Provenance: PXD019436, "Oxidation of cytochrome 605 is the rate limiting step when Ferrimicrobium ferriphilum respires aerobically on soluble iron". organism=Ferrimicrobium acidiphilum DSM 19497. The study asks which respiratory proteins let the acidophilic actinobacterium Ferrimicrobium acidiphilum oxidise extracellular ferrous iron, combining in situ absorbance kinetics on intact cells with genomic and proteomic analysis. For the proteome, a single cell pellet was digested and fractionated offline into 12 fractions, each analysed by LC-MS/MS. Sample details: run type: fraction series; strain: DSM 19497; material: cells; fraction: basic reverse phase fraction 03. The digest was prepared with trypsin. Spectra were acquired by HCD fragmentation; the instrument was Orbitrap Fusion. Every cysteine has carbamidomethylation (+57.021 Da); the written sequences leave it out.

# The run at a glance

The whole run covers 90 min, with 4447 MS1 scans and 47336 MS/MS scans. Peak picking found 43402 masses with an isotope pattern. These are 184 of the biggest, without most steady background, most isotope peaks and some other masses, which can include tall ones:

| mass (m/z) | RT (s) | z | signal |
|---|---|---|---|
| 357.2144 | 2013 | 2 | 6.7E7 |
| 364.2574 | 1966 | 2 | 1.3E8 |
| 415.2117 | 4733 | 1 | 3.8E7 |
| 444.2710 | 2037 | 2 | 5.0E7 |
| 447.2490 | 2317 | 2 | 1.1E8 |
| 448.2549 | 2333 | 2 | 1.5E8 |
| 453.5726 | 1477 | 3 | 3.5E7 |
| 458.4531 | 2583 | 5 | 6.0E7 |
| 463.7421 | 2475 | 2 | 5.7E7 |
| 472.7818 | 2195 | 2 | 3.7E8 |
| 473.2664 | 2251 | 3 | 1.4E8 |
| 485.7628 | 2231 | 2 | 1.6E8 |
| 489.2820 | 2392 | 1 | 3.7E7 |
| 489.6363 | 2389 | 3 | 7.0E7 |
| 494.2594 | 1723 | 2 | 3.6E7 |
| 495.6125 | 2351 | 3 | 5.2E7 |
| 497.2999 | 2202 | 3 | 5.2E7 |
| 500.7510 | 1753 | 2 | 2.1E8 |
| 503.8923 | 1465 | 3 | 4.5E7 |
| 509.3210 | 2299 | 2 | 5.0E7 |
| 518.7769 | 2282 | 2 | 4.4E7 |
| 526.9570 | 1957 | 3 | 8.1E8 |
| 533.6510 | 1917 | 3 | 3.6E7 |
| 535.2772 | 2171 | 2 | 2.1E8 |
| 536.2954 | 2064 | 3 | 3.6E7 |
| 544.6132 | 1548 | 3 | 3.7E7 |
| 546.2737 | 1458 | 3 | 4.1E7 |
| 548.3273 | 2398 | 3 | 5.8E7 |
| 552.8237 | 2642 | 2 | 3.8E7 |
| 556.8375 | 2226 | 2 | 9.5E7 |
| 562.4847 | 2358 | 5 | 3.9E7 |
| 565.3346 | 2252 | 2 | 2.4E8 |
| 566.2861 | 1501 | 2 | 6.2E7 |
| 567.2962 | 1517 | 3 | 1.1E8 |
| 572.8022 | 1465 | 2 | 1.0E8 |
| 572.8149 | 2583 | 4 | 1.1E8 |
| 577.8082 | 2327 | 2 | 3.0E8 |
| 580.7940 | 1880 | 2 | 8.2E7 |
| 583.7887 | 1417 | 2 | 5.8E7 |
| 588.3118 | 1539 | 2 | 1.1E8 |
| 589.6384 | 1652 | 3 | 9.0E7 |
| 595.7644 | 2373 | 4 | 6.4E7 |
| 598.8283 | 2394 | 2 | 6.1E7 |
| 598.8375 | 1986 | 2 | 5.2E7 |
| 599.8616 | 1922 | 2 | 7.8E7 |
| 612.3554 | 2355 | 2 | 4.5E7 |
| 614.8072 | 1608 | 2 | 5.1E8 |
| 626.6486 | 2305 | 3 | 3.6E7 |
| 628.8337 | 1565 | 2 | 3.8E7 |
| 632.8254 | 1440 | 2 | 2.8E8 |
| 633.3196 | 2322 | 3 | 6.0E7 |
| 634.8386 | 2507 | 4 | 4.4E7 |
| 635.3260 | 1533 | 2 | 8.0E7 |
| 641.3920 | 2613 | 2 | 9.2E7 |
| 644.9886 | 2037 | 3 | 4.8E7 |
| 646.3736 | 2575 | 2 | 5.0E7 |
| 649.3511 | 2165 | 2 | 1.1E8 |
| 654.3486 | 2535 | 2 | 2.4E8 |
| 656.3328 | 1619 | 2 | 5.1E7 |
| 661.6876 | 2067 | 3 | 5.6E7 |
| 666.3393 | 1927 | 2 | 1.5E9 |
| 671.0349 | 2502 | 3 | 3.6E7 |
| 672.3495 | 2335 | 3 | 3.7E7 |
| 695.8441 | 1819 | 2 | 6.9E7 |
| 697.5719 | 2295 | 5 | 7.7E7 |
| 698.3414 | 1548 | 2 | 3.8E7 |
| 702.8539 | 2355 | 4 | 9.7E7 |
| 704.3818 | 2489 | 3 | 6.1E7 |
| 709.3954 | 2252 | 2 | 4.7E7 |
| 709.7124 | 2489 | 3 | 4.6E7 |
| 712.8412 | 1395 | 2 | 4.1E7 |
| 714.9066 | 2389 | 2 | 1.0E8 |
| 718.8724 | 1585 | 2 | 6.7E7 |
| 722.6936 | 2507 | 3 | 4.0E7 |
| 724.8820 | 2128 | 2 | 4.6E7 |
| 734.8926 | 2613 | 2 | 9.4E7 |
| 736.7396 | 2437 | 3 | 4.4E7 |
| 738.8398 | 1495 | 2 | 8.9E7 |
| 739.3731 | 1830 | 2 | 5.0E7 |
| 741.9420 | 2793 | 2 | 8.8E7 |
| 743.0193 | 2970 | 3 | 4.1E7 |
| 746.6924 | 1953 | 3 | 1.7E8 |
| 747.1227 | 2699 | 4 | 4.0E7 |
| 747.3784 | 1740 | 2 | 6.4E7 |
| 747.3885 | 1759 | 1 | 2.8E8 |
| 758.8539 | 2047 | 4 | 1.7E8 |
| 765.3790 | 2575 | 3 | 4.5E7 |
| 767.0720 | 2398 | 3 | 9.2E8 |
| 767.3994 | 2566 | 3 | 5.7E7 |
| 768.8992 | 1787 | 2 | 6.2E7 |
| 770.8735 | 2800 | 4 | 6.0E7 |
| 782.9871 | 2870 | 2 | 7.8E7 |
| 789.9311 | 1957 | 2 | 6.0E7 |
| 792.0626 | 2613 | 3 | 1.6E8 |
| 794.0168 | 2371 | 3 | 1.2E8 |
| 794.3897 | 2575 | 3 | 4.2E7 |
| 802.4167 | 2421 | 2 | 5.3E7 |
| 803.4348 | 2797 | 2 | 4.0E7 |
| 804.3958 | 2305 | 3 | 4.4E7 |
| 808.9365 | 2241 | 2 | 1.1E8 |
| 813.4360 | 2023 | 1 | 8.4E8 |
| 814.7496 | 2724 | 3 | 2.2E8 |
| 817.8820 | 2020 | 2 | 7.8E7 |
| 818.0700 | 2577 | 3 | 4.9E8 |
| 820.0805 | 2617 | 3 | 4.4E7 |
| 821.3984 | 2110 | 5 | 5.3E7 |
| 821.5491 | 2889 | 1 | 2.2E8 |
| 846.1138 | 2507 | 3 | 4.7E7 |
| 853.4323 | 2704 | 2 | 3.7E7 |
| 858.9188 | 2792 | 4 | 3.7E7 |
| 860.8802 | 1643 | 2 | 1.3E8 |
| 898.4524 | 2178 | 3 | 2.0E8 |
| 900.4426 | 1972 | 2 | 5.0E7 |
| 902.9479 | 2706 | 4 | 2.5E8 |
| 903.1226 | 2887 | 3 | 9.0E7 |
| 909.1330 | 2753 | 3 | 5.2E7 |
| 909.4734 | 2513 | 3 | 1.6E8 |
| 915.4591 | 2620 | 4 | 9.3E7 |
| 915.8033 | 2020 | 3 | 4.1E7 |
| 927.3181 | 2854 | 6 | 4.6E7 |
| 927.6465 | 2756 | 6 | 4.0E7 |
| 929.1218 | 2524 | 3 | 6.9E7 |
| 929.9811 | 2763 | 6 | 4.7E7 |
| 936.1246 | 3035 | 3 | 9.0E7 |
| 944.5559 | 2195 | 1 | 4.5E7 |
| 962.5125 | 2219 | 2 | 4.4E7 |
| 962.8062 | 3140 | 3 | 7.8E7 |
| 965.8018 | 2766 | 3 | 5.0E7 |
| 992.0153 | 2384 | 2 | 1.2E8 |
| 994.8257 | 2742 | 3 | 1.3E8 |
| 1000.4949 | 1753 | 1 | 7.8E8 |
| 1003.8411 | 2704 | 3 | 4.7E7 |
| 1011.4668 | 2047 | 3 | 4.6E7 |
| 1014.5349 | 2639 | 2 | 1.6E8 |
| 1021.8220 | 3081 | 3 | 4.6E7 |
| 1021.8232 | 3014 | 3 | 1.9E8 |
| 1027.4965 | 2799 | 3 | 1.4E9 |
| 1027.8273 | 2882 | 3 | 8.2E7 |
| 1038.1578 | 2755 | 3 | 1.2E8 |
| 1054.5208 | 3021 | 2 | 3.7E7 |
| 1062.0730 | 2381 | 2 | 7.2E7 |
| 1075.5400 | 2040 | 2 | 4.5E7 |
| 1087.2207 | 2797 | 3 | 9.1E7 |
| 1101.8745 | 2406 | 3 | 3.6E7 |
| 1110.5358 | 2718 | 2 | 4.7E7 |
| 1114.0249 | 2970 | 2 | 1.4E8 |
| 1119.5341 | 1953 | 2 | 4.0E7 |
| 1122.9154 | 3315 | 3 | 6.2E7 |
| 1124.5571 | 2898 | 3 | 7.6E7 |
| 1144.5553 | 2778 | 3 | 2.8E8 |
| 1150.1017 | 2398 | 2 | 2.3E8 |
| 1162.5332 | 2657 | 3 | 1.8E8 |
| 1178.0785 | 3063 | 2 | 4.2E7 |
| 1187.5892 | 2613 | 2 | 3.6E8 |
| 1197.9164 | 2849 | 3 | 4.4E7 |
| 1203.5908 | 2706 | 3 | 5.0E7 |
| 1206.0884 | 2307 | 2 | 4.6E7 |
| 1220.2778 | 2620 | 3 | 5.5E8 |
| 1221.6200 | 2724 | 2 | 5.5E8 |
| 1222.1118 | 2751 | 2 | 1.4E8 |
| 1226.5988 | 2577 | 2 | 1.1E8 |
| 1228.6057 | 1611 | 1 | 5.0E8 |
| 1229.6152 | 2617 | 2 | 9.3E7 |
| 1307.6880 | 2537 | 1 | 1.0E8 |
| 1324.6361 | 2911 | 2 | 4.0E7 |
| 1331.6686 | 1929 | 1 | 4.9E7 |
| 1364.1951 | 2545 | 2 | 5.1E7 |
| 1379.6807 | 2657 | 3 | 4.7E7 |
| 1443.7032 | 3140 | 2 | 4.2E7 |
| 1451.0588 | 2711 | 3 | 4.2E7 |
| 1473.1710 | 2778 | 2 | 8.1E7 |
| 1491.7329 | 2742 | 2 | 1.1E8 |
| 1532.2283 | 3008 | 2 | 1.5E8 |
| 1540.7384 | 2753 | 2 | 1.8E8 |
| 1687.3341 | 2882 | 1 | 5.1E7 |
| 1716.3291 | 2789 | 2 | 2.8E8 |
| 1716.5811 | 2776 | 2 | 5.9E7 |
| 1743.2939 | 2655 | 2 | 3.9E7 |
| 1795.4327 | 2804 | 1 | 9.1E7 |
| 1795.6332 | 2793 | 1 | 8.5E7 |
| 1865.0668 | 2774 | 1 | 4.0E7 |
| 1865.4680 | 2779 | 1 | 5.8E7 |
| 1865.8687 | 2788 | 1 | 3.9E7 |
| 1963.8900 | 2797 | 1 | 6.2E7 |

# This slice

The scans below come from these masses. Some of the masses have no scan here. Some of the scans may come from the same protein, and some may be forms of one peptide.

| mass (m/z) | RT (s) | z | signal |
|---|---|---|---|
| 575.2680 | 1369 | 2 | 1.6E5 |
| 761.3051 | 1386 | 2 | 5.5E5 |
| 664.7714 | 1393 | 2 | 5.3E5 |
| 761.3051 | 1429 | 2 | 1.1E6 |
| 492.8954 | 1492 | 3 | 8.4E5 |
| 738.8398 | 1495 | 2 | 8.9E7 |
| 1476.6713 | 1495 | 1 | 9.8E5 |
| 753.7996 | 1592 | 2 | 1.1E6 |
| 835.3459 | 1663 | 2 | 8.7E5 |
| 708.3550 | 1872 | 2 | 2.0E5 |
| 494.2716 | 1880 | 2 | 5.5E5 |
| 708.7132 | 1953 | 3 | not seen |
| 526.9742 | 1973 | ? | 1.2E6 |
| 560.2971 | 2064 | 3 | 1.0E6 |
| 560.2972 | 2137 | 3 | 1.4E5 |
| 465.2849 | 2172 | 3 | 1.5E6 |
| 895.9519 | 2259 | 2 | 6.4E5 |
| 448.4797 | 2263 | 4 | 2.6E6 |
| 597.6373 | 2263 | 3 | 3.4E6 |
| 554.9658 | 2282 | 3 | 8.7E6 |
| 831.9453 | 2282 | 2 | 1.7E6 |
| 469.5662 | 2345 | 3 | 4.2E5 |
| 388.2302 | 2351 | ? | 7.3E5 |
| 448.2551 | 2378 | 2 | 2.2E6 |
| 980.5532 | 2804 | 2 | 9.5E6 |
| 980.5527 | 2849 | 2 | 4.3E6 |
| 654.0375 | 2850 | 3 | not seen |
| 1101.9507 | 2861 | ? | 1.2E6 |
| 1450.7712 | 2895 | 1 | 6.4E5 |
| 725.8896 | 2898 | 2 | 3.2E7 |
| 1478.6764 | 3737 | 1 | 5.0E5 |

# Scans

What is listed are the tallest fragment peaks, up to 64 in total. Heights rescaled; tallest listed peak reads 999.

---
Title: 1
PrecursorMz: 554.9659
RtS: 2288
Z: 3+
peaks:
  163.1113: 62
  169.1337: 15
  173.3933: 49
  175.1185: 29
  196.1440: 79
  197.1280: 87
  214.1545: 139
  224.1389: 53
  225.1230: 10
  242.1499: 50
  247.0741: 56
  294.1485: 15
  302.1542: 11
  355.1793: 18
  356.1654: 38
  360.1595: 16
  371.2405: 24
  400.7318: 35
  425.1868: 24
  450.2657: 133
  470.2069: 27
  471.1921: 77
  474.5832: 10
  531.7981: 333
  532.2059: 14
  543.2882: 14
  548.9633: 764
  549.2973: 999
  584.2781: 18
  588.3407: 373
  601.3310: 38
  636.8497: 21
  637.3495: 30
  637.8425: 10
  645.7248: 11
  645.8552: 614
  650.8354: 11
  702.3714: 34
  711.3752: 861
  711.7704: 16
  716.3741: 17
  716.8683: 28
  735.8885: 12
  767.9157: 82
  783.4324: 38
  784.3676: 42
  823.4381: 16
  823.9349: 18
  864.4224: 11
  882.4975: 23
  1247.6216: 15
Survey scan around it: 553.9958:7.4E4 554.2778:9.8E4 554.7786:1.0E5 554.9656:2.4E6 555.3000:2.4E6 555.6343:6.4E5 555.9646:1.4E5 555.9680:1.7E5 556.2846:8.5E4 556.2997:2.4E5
Candidate: QIMDLYVCLRPVR, very strong, 99%
From: Isocitrate dehydrogenase [NADP] (icd2, A0A0D8FUQ2)
Labelled peaks: internal PV-CO (169.13); y1 (175.12); internal PV (197.13); a2 (214.15); b2-H2O (224.14); b2-NH3 (225.12); b2 (242.15); internal MD (247.07); b3-H2O (355.18); b3-NH3 (356.17); internal IMD (360.16); y3 (371.24); y6^2 (400.73); y7^2 (450.27); b4-H2O (470.21); b4-NH3 (471.19); y11^3 (474.58); y8^2 (531.80); precursor-H2O^3 (548.96); precursor-H2O^3 isotope (549.30); b5-NH3 (584.28); y9^2 (588.34); y10-H2O^2 (636.85); y10-H2O^2 isotope (637.35); y10^2 (645.86); y11-H2O^2 (702.37); y11^2 (711.38); b12-H2O^2 (735.89); y12^2 (767.92); y6-NH3 (783.43); y7-NH3 (882.50)

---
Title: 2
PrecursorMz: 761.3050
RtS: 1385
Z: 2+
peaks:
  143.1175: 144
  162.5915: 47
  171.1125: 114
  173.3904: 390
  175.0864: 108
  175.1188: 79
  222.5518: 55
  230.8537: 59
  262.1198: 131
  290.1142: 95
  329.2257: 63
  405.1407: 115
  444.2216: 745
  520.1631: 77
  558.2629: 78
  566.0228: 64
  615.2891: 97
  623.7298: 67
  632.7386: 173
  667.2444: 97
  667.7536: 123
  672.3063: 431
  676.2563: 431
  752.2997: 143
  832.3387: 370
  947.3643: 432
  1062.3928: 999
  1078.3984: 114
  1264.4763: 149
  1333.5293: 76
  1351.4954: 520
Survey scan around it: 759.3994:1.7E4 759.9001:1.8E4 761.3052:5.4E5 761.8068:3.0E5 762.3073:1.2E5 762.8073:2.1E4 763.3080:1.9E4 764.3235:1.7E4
Candidate: AVSW(ox)DDCGGNPGDR, strong, 90%
From: Isocitrate dehydrogenase [NADP] (icd2, A0A0D8FUQ2)
Labelled peaks: a2 (143.12); b2 (171.11); y1 (175.12); internal SW(ox)-CO (262.12); internal SW(ox) (290.11); internal SW(ox)D (405.14); y4 (444.22); y5 (558.26); y6 (615.29); y11-H2O^2 (623.73); y11^2 (632.74); y12-H2O^2 (667.24); y7 (672.31); y12^2 (676.26); precursor-H2O^2 (752.30); y8 (832.34); y9 (947.36); y10 (1062.39); b10 (1078.40); y11 (1264.48); y12 (1351.50)

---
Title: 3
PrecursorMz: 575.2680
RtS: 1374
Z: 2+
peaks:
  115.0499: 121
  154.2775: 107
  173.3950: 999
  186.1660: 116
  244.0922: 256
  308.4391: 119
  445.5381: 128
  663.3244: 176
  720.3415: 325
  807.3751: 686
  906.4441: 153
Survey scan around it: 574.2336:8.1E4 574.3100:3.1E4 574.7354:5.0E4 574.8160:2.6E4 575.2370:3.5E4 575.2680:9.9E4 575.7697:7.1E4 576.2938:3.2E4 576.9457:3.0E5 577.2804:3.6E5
Candidate: GGEVSGSGSAWR, strong, 90%
From: Oligopeptide transport system permease protein OppC (oppC2, A0A0D8FYW6)
Labelled peaks: b2 (115.05); b3 (244.09); y6 (663.32); y7 (720.34); y8 (807.38); y9 (906.44)

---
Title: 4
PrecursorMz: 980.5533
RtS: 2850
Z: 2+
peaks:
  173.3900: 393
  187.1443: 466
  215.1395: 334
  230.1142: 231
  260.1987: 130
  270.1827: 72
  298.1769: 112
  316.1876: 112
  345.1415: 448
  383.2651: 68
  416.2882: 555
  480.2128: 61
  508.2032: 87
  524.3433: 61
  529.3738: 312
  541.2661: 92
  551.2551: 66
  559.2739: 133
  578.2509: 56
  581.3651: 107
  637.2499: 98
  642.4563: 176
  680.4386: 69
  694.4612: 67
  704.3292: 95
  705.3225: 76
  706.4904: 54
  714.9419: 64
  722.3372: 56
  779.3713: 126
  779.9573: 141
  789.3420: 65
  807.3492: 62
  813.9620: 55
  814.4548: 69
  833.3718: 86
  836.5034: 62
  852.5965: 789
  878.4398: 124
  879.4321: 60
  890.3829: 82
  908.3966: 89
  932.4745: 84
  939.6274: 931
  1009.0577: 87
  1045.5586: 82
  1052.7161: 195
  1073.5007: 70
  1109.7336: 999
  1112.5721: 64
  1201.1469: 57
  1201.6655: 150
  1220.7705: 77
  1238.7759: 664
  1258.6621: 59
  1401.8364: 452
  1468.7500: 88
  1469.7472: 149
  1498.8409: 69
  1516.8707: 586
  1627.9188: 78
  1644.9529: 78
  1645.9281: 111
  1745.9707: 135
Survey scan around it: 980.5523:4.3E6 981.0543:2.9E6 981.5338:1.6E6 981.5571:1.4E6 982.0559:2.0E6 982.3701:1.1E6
Candidate: TITQDYQ(deam)GLSPLLIGVLK, very strong, 99%
From: Hypoxanthine phosphoribosyltransferase (hpt, A0A0D8FUN1)
Labelled peaks: a2 (187.14); b2 (215.14); internal TQ (230.11); y2 (260.20); internal IGV (270.18); b3-H2O (298.18); b3 (316.19); internal TQD (345.14); internal LIGV (383.27); y4 (416.29); internal TQDY (508.20); y5 (529.37); b5-H2O (541.27); b5 (559.27); y6 (642.46); b6-H2O (704.33); b6 (722.34); y15-H2O^2 (813.96); y15-NH3^2 (814.45); b7-H2O (833.37); y8 (852.60); b8-H2O (890.38); b8 (908.40); y9 (939.63); y10 (1052.72); y11 (1109.73); y12-H2O (1220.77); y12 (1238.78); y13 (1401.84); y14-H2O (1498.84); y14 (1516.87); y16 (1745.97)

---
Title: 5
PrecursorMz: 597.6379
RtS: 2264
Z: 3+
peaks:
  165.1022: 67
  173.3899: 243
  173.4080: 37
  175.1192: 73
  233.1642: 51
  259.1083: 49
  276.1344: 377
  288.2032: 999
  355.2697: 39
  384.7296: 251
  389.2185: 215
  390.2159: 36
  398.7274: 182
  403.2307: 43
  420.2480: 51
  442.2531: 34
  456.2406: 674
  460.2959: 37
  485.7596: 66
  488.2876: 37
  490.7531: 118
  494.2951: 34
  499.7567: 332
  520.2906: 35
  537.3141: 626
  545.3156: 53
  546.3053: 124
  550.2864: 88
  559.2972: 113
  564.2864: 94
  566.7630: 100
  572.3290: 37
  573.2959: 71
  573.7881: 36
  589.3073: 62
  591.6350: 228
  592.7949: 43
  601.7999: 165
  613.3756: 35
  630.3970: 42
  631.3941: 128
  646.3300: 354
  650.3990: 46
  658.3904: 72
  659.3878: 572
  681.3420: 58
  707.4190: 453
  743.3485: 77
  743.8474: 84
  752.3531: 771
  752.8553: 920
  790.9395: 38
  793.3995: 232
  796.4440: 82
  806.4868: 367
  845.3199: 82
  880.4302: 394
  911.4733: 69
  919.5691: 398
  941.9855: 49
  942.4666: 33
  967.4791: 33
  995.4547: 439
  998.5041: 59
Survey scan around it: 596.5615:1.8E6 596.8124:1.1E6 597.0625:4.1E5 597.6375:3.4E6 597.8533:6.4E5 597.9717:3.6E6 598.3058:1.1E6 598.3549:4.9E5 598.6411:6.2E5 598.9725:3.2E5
Candidate: LREFLHDSFGWDIR, very strong, 99%
From: Isocitrate dehydrogenase [NADP] (icd2, A0A0D8FUQ2)
Labelled peaks: y1 (175.12); y2 (288.20); b6-NH3^2 (390.22); b6^2 (398.73); y3 (403.23); b7^2 (456.24); b8-H2O^2 (490.75); b8^2 (499.76); b4 (546.31); b9-H2O^2 (564.29); y9^2 (566.76); b9^2 (573.30); y4 (589.31); precursor-H2O^3 (591.64); b10-H2O^2 (592.79); b10^2 (601.80); a5 (631.39); y5 (646.33); b5 (659.39); b12-H2O^2 (743.35); b12-NH3^2 (743.85); b12^2 (752.35); b12^2 isotope (752.86); y6 (793.40); b6 (796.44); y7 (880.43); b7 (911.47); y8 (995.45); b8 (998.50)
Probable co-eluting peptide: FQLVGIPPAPR, charge 2, m/z 597.85; its peaks: b2 (276.13); b3 (389.22); b4 (488.29); y5 (537.31); y6 (650.40); b6 (658.39); y7 (707.42); y8 (806.49); y9 (919.57)

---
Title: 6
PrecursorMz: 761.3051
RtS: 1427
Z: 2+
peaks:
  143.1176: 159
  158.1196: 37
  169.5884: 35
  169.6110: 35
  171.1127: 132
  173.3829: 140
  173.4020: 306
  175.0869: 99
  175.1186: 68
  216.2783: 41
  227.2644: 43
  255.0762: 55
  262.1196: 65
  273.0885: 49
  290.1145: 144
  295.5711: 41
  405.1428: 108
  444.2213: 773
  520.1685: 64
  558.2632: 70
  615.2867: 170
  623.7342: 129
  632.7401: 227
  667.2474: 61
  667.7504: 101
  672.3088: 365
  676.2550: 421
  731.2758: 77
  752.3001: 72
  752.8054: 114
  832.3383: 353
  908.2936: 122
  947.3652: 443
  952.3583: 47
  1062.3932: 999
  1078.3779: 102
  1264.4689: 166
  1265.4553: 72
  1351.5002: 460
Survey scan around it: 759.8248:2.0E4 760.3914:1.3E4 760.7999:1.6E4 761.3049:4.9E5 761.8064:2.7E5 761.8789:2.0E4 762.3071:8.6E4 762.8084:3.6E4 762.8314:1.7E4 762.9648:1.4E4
The same precursor as scan 2. The peaks in common include scan 2's y7, y8, y9, y10, y11, y11^2, y12 and y12^2.
Candidate: AVSW(ox)DDCGGNPGDR, strong, 90%
From: Isocitrate dehydrogenase [NADP] (icd2, A0A0D8FUQ2)
Labelled peaks: a2 (143.12); b2 (171.11); y1 (175.12); internal SW(ox)-CO (262.12); internal SW(ox) (290.11); internal SW(ox)D (405.14); y4 (444.22); internal SW(ox)DD (520.17); y5 (558.26); y6 (615.29); y11-H2O^2 (623.73); y11^2 (632.74); y12-H2O^2 (667.25); y7 (672.31); y12^2 (676.26); precursor-H2O^2 (752.30); precursor-H2O^2 isotope (752.81); y8 (832.34); y9 (947.37); y10 (1062.39); y11 (1264.47); y12 (1351.50)

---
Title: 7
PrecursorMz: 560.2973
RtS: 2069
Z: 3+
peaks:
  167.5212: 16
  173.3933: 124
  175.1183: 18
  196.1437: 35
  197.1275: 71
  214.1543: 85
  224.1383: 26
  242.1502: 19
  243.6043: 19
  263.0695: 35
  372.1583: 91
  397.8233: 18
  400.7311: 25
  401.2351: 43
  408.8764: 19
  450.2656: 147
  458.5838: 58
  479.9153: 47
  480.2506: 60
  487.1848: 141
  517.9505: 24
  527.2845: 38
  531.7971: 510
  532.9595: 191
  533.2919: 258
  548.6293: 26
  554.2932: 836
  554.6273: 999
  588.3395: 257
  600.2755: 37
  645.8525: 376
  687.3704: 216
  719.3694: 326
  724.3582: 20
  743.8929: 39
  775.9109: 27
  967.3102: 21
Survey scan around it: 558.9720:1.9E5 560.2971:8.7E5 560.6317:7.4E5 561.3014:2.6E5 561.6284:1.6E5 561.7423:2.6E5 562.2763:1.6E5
Against scan 1, this peptide measures about 15.99 Da heavier. Recurring here: that scan's b2, y1, y6^2, y7^2, y8^2, y9^2 and y10^2. Shifted by that mass, divided by the ion's charge: scan 1's y11^2 to 719.37, y11^3 to 479.92, y12^2 to 775.91.
Candidate: QIM(ox)DLYVCLRPVR, very strong, 99%
From: Isocitrate dehydrogenase [NADP] (icd2, A0A0D8FUQ2)
Labelled peaks: y1 (175.12); internal PV (197.13); a2 (214.15); b2-H2O (224.14); b2 (242.15); internal M(ox)D (263.07); b3-NH3 (372.16); y6^2 (400.73); y7^2 (450.27); y11^3 (479.92); y11^3 isotope (480.25); b4-NH3 (487.18); y8^2 (531.80); precursor-H2O^3 (554.29); precursor-H2O^3 isotope (554.63); y9^2 (588.34); b5-NH3 (600.28); y10^2 (645.85); y11-CH4SO^2 (687.37); y11^2 (719.37); y12^2 (775.91)

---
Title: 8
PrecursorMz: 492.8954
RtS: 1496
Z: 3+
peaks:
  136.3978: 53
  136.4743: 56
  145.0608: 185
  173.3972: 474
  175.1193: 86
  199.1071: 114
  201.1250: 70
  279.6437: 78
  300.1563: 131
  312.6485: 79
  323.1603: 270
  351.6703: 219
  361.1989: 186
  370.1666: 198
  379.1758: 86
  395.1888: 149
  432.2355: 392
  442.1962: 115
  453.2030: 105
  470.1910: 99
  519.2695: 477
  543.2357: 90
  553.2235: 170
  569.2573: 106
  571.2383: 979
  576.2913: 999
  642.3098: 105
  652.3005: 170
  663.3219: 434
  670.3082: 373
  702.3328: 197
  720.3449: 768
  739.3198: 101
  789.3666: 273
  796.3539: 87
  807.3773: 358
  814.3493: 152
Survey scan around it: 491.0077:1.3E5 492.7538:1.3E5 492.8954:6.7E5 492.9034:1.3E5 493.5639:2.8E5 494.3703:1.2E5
Compared with scan 3, this peptide measures about 327.14 Da heavier. Recurring here: that scan's y6, y7 and y8. Moved by the same mass: scan 3's b2 to 442.20 (b5 here), b3 to 571.24 (b6 here).
Candidate: TPEGGEVSGSGSAWR, very strong, 99%
From: Oligopeptide transport system permease protein OppC (oppC2, A0A0D8FYW6)
Labelled peaks: internal SG (145.06); y1 (175.12); b2 (199.11); y5-H2O^2 (279.64); a3 (300.16); y6-H2O^2 (323.16); y7-H2O^2 (351.67); y2 (361.20); y8-H2O^2 (395.19); y3 (432.24); b5 (442.20); internal PEGGE (470.19); y4 (519.27); b6-H2O (553.22); internal PEGGEV (569.26); b6 (571.24); y5 (576.29); a7 (642.31); b7-H2O (652.30); y6 (663.32); b7 (670.31); y7-H2O (702.33); y7 (720.34); b8-H2O (739.32); y8-H2O (789.37); b9-H2O (796.35); y8 (807.38)

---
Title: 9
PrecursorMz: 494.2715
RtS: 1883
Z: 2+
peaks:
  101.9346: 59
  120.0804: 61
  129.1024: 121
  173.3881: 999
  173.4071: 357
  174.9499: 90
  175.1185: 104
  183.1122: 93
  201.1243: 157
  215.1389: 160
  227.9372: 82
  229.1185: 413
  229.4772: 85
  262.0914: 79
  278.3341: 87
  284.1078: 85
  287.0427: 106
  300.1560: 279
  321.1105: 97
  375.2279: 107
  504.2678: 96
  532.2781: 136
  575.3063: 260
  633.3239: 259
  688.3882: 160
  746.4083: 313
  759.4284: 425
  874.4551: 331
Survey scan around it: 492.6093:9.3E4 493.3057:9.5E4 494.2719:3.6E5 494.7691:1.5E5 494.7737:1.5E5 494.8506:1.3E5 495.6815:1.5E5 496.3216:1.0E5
Candidate: LDALAEDKL, very strong, 99%
From: fructose-bisphosphate aldolase (fda1, A0A0D8FXD3)
Labelled peaks: a2 (201.12); b2 (229.12); b3 (300.16); y3 (375.23); y4 (504.27); y5 (575.31); y6 (688.39); y7 (759.43); y8 (874.46)

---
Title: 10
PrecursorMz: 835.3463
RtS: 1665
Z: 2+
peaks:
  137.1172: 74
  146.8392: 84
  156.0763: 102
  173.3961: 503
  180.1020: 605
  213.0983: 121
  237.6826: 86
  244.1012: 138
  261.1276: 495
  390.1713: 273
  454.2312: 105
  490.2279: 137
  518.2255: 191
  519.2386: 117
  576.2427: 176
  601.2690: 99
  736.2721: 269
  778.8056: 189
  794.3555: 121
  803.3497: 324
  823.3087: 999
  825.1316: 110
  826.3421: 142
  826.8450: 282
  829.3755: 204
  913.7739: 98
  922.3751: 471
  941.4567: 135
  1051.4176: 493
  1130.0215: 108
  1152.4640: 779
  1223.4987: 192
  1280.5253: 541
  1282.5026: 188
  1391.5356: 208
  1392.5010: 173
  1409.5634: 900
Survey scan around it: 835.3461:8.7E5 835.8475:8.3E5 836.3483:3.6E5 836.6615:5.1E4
Candidate: LM(ox)EGATEVSCSEFGH, very strong, 99%
From: Isocitrate dehydrogenase [NADP] (icd2, A0A0D8FUQ2)
Labelled peaks: y1 (156.08); y2 (213.10); b2 (261.13); b3 (390.17); b5-CH4SO (454.23); b5 (518.23); y5 (576.24); b6-H2O (601.27); y6 (736.27); y14^2 (778.81); precursor-CH4SO^2 (803.35); y7 (823.31); precursor-H2O^2 (826.34); precursor-NH3^2 (826.85); b8-H2O (829.38); y8 (922.38); y9 (1051.42); y10 (1152.46); y11 (1223.50); y12 (1280.53); y13 (1409.56)

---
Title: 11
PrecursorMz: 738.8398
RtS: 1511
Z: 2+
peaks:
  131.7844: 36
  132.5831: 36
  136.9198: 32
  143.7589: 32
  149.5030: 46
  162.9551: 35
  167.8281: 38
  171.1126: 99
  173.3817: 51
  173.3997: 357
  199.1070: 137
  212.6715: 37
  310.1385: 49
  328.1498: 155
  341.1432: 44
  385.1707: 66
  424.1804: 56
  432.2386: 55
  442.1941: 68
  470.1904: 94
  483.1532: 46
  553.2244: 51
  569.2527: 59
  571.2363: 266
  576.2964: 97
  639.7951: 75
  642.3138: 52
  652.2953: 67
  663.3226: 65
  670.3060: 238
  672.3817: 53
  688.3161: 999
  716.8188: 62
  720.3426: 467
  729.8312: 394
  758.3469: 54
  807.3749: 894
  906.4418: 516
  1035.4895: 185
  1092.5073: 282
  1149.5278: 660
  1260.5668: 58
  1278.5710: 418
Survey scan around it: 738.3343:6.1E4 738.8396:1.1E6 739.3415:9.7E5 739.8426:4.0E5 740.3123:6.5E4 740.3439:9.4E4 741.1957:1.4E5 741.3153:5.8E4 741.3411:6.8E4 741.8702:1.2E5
Same neutral mass as scan 8, at another charge and at about the same time. The peaks in common include scan 8's b5, b6, b7, y3, y5, y6, y7 and y8.
Candidate: TPEGGEVSGSGSAWR, very strong, 99%
From: Oligopeptide transport system permease protein OppC (oppC2, A0A0D8FYW6)
Labelled peaks: a2 (171.11); b2 (199.11); b3-H2O (310.14); b3 (328.15); internal PEGG (341.14); b4 (385.17); b5-H2O (424.18); y3 (432.24); b5 (442.19); internal PEGGE (470.19); b6-H2O (553.22); internal PEGGEV (569.25); b6 (571.24); y5 (576.30); y13^2 (639.80); a7 (642.31); b7-H2O (652.30); y6 (663.32); b7 (670.31); y14^2 (688.32); y7 (720.34); precursor-H2O^2 (729.83); y8 (807.37); y9 (906.44); y10 (1035.49); y11 (1092.51); y12 (1149.53); y13-H2O (1260.57); y13 (1278.57)

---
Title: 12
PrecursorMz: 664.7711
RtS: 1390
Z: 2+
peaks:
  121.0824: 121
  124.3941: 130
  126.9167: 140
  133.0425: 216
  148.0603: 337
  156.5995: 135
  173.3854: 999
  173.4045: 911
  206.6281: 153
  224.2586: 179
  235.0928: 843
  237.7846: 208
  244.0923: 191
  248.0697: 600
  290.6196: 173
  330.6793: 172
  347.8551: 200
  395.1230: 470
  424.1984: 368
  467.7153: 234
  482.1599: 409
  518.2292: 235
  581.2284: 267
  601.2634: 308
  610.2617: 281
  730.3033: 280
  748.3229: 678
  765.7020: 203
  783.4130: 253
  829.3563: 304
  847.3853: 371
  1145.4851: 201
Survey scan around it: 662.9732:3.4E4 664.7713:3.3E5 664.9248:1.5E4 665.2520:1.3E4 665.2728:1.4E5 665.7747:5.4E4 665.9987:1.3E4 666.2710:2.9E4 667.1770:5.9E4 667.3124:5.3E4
Compared with scan 10, this peptide measures about 341.15 Da lighter. The peaks in common include that scan's b5. Shifted by that mass: scan 10's y5 to 235.09 (y2 here), y6 to 395.12 (y3 here), y7 to 482.16 (y4 here), y8 to 581.23 (y5 here).
Candidate: LM(ox)EGATEVSCSE, very strong, 99%
From: Isocitrate dehydrogenase [NADP] (icd2, A0A0D8FUQ2)
Labelled peaks: imm C(cam) (133.04); y1 (148.06); y2 (235.09); y3 (395.12); y4 (482.16); b5 (518.23); y5 (581.23); b6-H2O (601.26); b7-H2O (730.30); b7 (748.32); b8 (847.39)

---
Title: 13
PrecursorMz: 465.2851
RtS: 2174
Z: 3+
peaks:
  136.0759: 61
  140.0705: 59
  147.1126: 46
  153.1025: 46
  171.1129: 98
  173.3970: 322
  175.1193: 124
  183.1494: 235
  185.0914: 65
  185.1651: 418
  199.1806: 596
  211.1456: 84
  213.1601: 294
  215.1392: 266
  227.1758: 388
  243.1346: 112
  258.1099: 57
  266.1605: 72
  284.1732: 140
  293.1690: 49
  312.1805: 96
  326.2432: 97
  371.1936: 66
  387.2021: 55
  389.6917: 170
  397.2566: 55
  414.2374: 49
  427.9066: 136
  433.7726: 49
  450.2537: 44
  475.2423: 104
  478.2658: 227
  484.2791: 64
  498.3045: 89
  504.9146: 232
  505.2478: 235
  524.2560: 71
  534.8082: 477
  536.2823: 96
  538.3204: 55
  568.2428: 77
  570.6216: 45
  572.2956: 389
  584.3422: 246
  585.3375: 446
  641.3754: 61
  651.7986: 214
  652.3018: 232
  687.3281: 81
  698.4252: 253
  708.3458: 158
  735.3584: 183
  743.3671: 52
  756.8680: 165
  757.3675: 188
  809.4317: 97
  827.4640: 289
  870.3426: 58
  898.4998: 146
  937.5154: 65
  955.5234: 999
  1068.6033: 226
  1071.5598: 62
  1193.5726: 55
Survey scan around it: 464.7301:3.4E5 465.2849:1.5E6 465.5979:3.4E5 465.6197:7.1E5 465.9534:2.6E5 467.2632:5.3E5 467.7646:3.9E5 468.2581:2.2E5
Candidate: ILVLGAQ(deam)LSTIHK, very strong, 99%
From: Phosphate-starvation-inducible E (FEAC_03340, A0A0D8FYW1)
Labelled peaks: y1 (147.11); internal LG (171.11); internal LV-CO (185.17); a2 (199.18); internal LV (213.16); internal TI (215.14); b2 (227.18); internal Q(deam)L (243.13); internal GAQ(deam) (258.11); y2-H2O (266.16); y2 (284.17); y5^2 (293.17); b3 (326.24); internal LGAQ(deam) (371.19); y3 (397.26); y7^2 (414.24); y9^2 (478.27); y4 (498.30); y10^2 (534.81); y11^2 (584.34); y5 (585.34); y6 (698.43); y7 (827.46); y8 (898.50); y9-H2O (937.52); y9 (955.52); y10 (1068.60)

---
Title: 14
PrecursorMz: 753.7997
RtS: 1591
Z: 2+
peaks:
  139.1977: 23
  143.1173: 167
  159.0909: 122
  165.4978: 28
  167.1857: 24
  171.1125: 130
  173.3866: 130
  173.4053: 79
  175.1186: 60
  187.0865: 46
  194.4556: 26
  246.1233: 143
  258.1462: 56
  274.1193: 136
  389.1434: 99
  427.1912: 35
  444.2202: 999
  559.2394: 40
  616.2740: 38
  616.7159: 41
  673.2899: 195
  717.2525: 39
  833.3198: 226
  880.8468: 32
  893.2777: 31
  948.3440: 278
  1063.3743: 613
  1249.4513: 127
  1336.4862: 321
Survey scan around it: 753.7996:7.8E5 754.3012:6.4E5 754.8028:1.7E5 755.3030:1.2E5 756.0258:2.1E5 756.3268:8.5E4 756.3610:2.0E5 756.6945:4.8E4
Against scan 2, the neutral mass is about 15.01 Da lighter. Shared peaks include that scan's b2 and y1. Moved by the same mass: that scan's b10 to 1063.37, y11 to 1249.45, y12 to 1336.49.
Candidate: AVSWDDCGGN(deam)PGDR, very strong, 99%
From: Isocitrate dehydrogenase [NADP] (icd2, A0A0D8FUQ2)
Labelled peaks: a2 (143.12); imm W (159.09); b2 (171.11); y1 (175.12); internal SW-CO (246.12); b3 (258.15); internal SW (274.12); internal SWD (389.14); y4-NH3 (427.19); b4 (444.22); y5 (559.24); y6 (616.27); y11-NH3^2 (616.72); y7 (673.29); y8 (833.32); b9 (948.34); b10 (1063.37); y11 (1249.45); y12 (1336.49)

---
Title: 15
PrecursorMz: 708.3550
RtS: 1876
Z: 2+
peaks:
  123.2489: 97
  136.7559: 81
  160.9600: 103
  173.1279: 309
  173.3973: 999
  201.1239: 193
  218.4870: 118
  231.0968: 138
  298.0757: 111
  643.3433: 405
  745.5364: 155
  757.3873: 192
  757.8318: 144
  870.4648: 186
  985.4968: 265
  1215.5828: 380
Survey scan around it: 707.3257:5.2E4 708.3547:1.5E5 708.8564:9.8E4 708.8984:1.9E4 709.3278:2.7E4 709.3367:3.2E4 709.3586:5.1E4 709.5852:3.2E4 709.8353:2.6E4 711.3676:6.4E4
Candidate: SITEDLNPEIER, strong, 90%
From: Oligopeptide transport system permease protein OppC (oppC2, A0A0D8FYW6)
Labelled peaks: a2 (173.13); b2 (201.12); internal TE (231.10); y5 (643.34); y6 (757.39); y7 (870.46); y8 (985.50); y10 (1215.58)

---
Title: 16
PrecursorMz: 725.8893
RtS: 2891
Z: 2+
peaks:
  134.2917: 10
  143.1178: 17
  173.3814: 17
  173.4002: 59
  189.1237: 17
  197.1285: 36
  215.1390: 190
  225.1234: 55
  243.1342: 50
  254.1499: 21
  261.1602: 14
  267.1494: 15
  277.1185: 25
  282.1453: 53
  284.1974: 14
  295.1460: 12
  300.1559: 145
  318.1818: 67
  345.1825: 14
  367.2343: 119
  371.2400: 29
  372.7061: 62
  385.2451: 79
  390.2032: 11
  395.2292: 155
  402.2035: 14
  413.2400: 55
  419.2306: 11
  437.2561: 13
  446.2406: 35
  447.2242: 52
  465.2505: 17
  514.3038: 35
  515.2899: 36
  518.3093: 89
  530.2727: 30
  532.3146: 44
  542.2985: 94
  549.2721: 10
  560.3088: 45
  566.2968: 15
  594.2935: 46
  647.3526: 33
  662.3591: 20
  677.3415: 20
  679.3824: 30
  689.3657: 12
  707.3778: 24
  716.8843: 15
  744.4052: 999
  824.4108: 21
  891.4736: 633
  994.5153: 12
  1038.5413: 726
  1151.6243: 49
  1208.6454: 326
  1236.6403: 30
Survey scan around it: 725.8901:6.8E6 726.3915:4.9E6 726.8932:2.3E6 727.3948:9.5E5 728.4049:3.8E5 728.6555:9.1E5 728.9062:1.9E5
Candidate: EIGLFFPEFRPV, very strong, 99%
From: Nucleoside diphosphate kinase (ndk, A0A0D8FYY3)
Labelled peaks: y2-H2O (197.13); y2 (215.14); b2-H2O (225.12); b2 (243.13); internal LF (261.16); internal FF-CO (267.15); internal EF (277.12); b3-H2O (282.15); internal IGL (284.20); internal FF (295.15); b3 (300.16); internal GLF (318.18); y3 (371.24); y6^2 (372.71); a4 (385.25); b4-H2O (395.23); b4 (413.24); y7^2 (446.24); internal GLFF (465.25); y4 (518.31); internal PEFR (530.27); a5 (532.31); b5-H2O (542.30); b5 (560.31); y5 (647.35); a6 (679.38); b6-H2O (689.37); b6 (707.38); precursor-H2O^2 (716.88); y6 (744.41); y7 (891.47); y8 (1038.54); y9 (1151.62); y10 (1208.65); b10 (1236.64)

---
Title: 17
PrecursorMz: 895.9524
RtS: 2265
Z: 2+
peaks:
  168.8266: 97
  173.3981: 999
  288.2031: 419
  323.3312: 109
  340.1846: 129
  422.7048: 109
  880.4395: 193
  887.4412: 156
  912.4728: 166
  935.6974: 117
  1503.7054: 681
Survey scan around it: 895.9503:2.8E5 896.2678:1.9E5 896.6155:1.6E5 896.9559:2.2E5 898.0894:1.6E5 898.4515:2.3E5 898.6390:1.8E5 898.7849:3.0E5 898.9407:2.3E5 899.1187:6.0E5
Candidate: LREFLHDSFGWDIR, weak, 60%; alternatively other, weak, 40%
From: Isocitrate dehydrogenase [NADP] (icd2, A0A0D8FUQ2), if the peptide is right
Labelled peaks: y2 (288.20); y7 (880.44); precursor-NH3^2 (887.44); b12 (1503.71)

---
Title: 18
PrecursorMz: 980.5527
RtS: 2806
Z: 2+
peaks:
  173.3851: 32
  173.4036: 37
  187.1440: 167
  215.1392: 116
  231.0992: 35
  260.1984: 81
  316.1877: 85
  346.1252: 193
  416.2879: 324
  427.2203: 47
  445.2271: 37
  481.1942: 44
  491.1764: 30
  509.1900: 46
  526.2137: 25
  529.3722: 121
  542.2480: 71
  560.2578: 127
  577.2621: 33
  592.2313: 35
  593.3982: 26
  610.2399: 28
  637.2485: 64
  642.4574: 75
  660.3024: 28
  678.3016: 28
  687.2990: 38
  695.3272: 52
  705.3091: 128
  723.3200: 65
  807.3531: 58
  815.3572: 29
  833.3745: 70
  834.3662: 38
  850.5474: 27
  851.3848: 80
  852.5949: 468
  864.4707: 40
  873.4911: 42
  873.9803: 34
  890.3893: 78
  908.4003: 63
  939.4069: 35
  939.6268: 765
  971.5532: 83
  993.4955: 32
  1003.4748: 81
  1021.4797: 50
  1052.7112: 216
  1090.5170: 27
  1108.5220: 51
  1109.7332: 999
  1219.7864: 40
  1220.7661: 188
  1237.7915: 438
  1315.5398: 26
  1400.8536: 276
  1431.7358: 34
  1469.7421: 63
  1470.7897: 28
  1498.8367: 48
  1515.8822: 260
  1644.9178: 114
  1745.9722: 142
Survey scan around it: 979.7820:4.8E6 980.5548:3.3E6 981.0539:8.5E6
The same precursor as scan 4. A modification may sit on another residue here, which would move the fragments between the two sites. Recurring here: that scan's y4, y5, y6, y8, y9, y10, y11 and y16.
Candidate: TITQ(deam)DYQGLSPLLIGVLK, very strong, 99%
From: Hypoxanthine phosphoribosyltransferase (hpt, A0A0D8FUN1)
Labelled peaks: a2 (187.14); b2 (215.14); internal TQ(deam) (231.10); y2 (260.20); b3 (316.19); internal TQ(deam)D (346.13); y4 (416.29); b4-H2O (427.22); b4 (445.23); internal TQ(deam)DY (509.19); y5 (529.37); b5-H2O (542.25); b5 (560.26); y6 (642.46); a6 (695.33); b6-H2O (705.31); b6 (723.32); b7-H2O (833.37); b7 (851.38); y8 (852.59); y16^2 (873.49); b8-H2O (890.39); b8 (908.40); y9 (939.63); precursor-H2O^2 (971.55); a9 (993.50); b9-H2O (1003.47); b9 (1021.48); y10 (1052.71); b10-H2O (1090.52); b10 (1108.52); y11 (1109.73); y12-H2O (1219.79); y12-NH3 (1220.77); y12 (1237.79); y13 (1400.85); b13 (1431.74); y14 (1515.88); y15 (1644.92); y16 (1745.97)

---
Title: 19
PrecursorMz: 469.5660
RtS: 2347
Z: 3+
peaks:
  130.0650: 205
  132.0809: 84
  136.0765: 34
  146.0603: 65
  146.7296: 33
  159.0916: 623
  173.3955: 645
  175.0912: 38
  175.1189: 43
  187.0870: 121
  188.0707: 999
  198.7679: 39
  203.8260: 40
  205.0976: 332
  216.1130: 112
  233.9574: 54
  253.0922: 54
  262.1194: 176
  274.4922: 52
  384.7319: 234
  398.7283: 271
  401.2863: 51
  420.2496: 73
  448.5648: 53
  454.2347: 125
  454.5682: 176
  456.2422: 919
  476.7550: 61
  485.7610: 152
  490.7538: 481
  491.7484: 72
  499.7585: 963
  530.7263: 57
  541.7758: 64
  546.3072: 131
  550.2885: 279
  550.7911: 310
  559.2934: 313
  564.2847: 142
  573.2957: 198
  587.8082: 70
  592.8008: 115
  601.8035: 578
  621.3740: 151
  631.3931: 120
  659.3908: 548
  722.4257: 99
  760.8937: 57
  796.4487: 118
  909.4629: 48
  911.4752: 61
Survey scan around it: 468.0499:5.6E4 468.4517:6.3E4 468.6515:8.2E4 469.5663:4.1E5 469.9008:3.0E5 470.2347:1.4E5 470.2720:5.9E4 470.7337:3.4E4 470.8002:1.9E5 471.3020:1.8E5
Compared with scan 5, the neutral mass is about 384.22 Da lighter. Shared peaks include scan 5's b5, b6, b6^2, b7, b7^2, b8^2, b9^2 and b10^2. Moved by the same mass: scan 5's y4 to 205.10 (y1 here), y5 to 262.12 (y2 here).
Candidate: LREFLHDSFGW, very strong, 99%
From: Isocitrate dehydrogenase [NADP] (icd2, A0A0D8FUQ2)
Labelled peaks: imm W (159.09); y1-H2O (187.09); y1 (205.10); internal HD (253.09); y2 (262.12); b6^2 (398.73); b7^2 (456.24); b8-H2O^2 (490.75); b8^2 (499.76); b4 (546.31); b9-H2O^2 (564.28); b9^2 (573.30); b10-H2O^2 (592.80); b10^2 (601.80); a5 (631.39); b5 (659.39); b6 (796.45); b7 (911.48)

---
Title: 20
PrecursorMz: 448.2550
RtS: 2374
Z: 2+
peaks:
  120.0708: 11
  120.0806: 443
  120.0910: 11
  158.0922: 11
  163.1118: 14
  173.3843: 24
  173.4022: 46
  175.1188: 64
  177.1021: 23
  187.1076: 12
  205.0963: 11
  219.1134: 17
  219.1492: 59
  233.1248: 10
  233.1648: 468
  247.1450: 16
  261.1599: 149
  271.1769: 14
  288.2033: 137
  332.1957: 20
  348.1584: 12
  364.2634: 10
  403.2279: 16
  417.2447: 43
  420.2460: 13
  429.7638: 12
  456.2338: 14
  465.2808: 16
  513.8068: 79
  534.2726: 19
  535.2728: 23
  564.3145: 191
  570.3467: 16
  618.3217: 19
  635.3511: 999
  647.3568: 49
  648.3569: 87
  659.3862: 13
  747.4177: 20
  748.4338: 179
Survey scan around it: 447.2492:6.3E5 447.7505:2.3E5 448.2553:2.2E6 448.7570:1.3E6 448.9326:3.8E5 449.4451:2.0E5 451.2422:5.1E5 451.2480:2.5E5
Candidate: FLAFELR, very strong, 99%
From: Nucleoside diphosphate kinase (ndk, A0A0D8FYY3)
Labelled peaks: imm F (120.08); y1-NH3 (158.09); y1 (175.12); internal AF (219.11); a2 (233.16); b2 (261.16); y2-NH3 (271.18); y2 (288.20); b3 (332.20); y3 (417.24); y4 (564.31); y5-NH3 (618.32); y5 (635.35); y6 (748.43)

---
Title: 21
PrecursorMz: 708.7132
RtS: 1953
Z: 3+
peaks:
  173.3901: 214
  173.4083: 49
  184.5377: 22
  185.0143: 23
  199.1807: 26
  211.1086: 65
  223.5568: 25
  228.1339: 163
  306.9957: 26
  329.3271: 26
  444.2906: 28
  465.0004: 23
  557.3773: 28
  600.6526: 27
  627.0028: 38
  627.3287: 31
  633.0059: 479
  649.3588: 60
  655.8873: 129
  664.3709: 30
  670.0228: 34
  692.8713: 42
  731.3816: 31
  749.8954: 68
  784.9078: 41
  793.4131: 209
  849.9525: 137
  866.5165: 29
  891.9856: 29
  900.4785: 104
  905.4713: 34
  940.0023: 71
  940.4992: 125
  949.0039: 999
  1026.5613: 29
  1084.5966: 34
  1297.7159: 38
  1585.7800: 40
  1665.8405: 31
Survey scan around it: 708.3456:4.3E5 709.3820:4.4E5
Candidate: VQPTISNSGTLCTHALVLGR, very strong, 99%
From: Uncharacterized protein (FEAC_30110, A0A0D8FPR9)
Labelled peaks: b2-NH3 (211.11); b2 (228.13); y4 (444.29); y5 (557.38); y17^3 (600.65); y18^3 (633.01); y12^2 (649.36); y13^2 (692.87); y14^2 (749.90); y15-NH3^2 (784.91); y15^2 (793.41); y16^2 (849.95); y8 (866.52); y17^2 (900.48); y18-H2O^2 (940.00); y18-NH3^2 (940.50); y18^2 (949.00); y9 (1026.56); y12 (1297.72)

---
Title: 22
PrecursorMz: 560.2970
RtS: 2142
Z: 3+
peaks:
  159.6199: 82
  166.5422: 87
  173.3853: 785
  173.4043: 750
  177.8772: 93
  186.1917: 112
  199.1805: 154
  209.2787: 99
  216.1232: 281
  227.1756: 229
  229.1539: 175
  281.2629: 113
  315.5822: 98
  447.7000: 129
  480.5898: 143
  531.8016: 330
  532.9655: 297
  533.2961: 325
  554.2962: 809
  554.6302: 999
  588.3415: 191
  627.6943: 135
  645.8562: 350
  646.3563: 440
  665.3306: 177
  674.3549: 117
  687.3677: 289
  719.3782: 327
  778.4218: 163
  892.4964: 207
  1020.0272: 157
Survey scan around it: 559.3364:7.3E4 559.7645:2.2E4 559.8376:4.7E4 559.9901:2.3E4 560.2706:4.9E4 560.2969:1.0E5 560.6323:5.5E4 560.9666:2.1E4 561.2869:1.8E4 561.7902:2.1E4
The same precursor as scan 7. Recurring here: that scan's y8^2, y9^2, y10^2 and y11^2.
Candidate: QIM(ox)DLYVCLRPVR, strong, 90%
From: Isocitrate dehydrogenase [NADP] (icd2, A0A0D8FUQ2)
Labelled peaks: y8^2 (531.80); precursor-H2O^3 (554.30); precursor-NH3^3 (554.63); y9^2 (588.34); y10^2 (645.86); y10^2 isotope (646.36); y11-CH4SO^2 (687.37); y11^2 (719.38)

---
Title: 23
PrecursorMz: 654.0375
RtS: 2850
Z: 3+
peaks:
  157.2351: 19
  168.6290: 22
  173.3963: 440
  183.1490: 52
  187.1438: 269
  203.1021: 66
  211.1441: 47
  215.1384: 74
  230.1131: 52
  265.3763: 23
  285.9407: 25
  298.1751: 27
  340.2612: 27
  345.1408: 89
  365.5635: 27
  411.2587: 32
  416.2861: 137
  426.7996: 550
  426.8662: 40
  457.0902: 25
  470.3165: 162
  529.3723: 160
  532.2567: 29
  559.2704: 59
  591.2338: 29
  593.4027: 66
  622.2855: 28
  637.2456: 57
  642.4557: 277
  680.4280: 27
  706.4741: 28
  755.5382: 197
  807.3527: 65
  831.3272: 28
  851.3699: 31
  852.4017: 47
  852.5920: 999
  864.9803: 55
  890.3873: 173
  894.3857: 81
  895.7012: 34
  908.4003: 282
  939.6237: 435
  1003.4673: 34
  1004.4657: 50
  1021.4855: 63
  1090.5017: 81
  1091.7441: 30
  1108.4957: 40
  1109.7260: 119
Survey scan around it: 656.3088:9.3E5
Same neutral mass as scan 18, in a different charge state. A modification may sit on another residue here, which would move the fragments between the two sites. Shared peaks include scan 18's b8, b9, y4, y5, y6, y8, y9 and y11.
Candidate: TITQDYQ(deam)GLSPLLIGVLK, strong, 90%
From: Hypoxanthine phosphoribosyltransferase (hpt, A0A0D8FUN1)
Labelled peaks: internal PL-CO (183.15); a2 (187.14); internal PL (211.14); b2 (215.14); internal TQ (230.11); b3-H2O (298.18); internal LLI (340.26); internal TQD (345.14); internal LSPL (411.26); y4 (416.29); y8^2 (426.80); y9^2 (470.32); y5 (529.37); b5 (559.27); internal PLLIGV (593.40); y6 (642.46); y7 (755.54); b7 (851.37); y8 (852.59); y16-NH3^2 (864.98); b8-H2O (890.39); b8 (908.40); y9 (939.62); b9-H2O (1003.47); b9-NH3 (1004.47); b9 (1021.49); b10-H2O (1090.50); y11 (1109.73)

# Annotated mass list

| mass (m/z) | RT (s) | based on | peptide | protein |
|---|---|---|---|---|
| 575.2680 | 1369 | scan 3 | GGEVSGSGSAWR | oppC2 |
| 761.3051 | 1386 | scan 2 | AVSW(ox)DDCGGNPGDR | icd2 |
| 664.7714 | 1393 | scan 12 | LM(ox)EGATEVSCSE | icd2 |
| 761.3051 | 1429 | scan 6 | AVSW(ox)DDCGGNPGDR | icd2 |
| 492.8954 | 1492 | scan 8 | TPEGGEVSGSGSAWR | oppC2 |
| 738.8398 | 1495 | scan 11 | TPEGGEVSGSGSAWR | oppC2 |
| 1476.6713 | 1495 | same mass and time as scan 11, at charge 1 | TPEGGEVSGSGSAWR | oppC2 |
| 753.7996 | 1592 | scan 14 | AVSWDDCGGN(deam)PGDR | icd2 |
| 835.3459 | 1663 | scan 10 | LM(ox)EGATEVSCSEFGH | icd2 |
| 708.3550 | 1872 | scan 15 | SITEDLNPEIER | oppC2 |
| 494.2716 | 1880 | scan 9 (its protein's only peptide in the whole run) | LDALAEDKL | fda1 (rests on one peptide) |
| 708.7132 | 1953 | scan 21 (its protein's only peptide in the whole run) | VQPTISNSGTLCTHALVLGR | Uncharacterized protein (A0A0D8FPR9) (rests on one peptide) |
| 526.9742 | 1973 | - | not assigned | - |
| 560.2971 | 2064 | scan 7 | QIM(ox)DLYVCLRPVR | icd2 |
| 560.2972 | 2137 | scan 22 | QIM(ox)DLYVCLRPVR | icd2 |
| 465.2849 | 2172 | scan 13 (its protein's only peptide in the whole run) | ILVLGAQ(deam)LSTIHK | Phosphate-starvation-inducible E (A0A0D8FYW1) (rests on one peptide) |
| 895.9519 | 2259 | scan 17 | LREFLHDSFGWDIR (uncertain) | icd2, if the peptide is right |
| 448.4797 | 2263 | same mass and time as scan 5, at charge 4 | LREFLHDSFGWDIR | icd2 |
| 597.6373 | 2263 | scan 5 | LREFLHDSFGWDIR | icd2 |
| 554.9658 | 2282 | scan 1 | QIMDLYVCLRPVR | icd2 |
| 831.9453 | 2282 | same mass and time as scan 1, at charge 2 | QIMDLYVCLRPVR | icd2 |
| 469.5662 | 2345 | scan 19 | LREFLHDSFGW | icd2 |
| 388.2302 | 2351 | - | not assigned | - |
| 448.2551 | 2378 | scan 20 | FLAFELR | ndk |
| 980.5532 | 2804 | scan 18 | TITQ(deam)DYQGLSPLLIGVLK | hpt |
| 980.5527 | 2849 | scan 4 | TITQDYQ(deam)GLSPLLIGVLK | hpt |
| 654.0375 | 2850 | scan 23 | TITQDYQ(deam)GLSPLLIGVLK | hpt |
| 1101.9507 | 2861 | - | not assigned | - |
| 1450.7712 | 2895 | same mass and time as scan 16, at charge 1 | EIGLFFPEFRPV | ndk |
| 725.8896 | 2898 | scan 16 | EIGLFFPEFRPV | ndk |
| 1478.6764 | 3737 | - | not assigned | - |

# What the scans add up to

- Scans 1, 2, 5, 6, 7, 10, 12, 14, 19 and 22: 6 peptides of Isocitrate dehydrogenase [NADP] (icd2, A0A0D8FUQ2). These scans cover residues 107-119, 162-175, 241-254 and 378-392 of its 398 residues. Scan 17 may belong here too.
- Scans 3, 8, 11 and 15: 3 peptides of Oligopeptide transport system permease protein OppC (oppC2, A0A0D8FYW6). These scans cover residues 2-13 and 27-41 of its 316 residues.
- Scans 16 and 20: 2 peptides of Nucleoside diphosphate kinase (ndk, A0A0D8FYY3). These scans cover residues 32-38 and 127-138 of its 138 residues.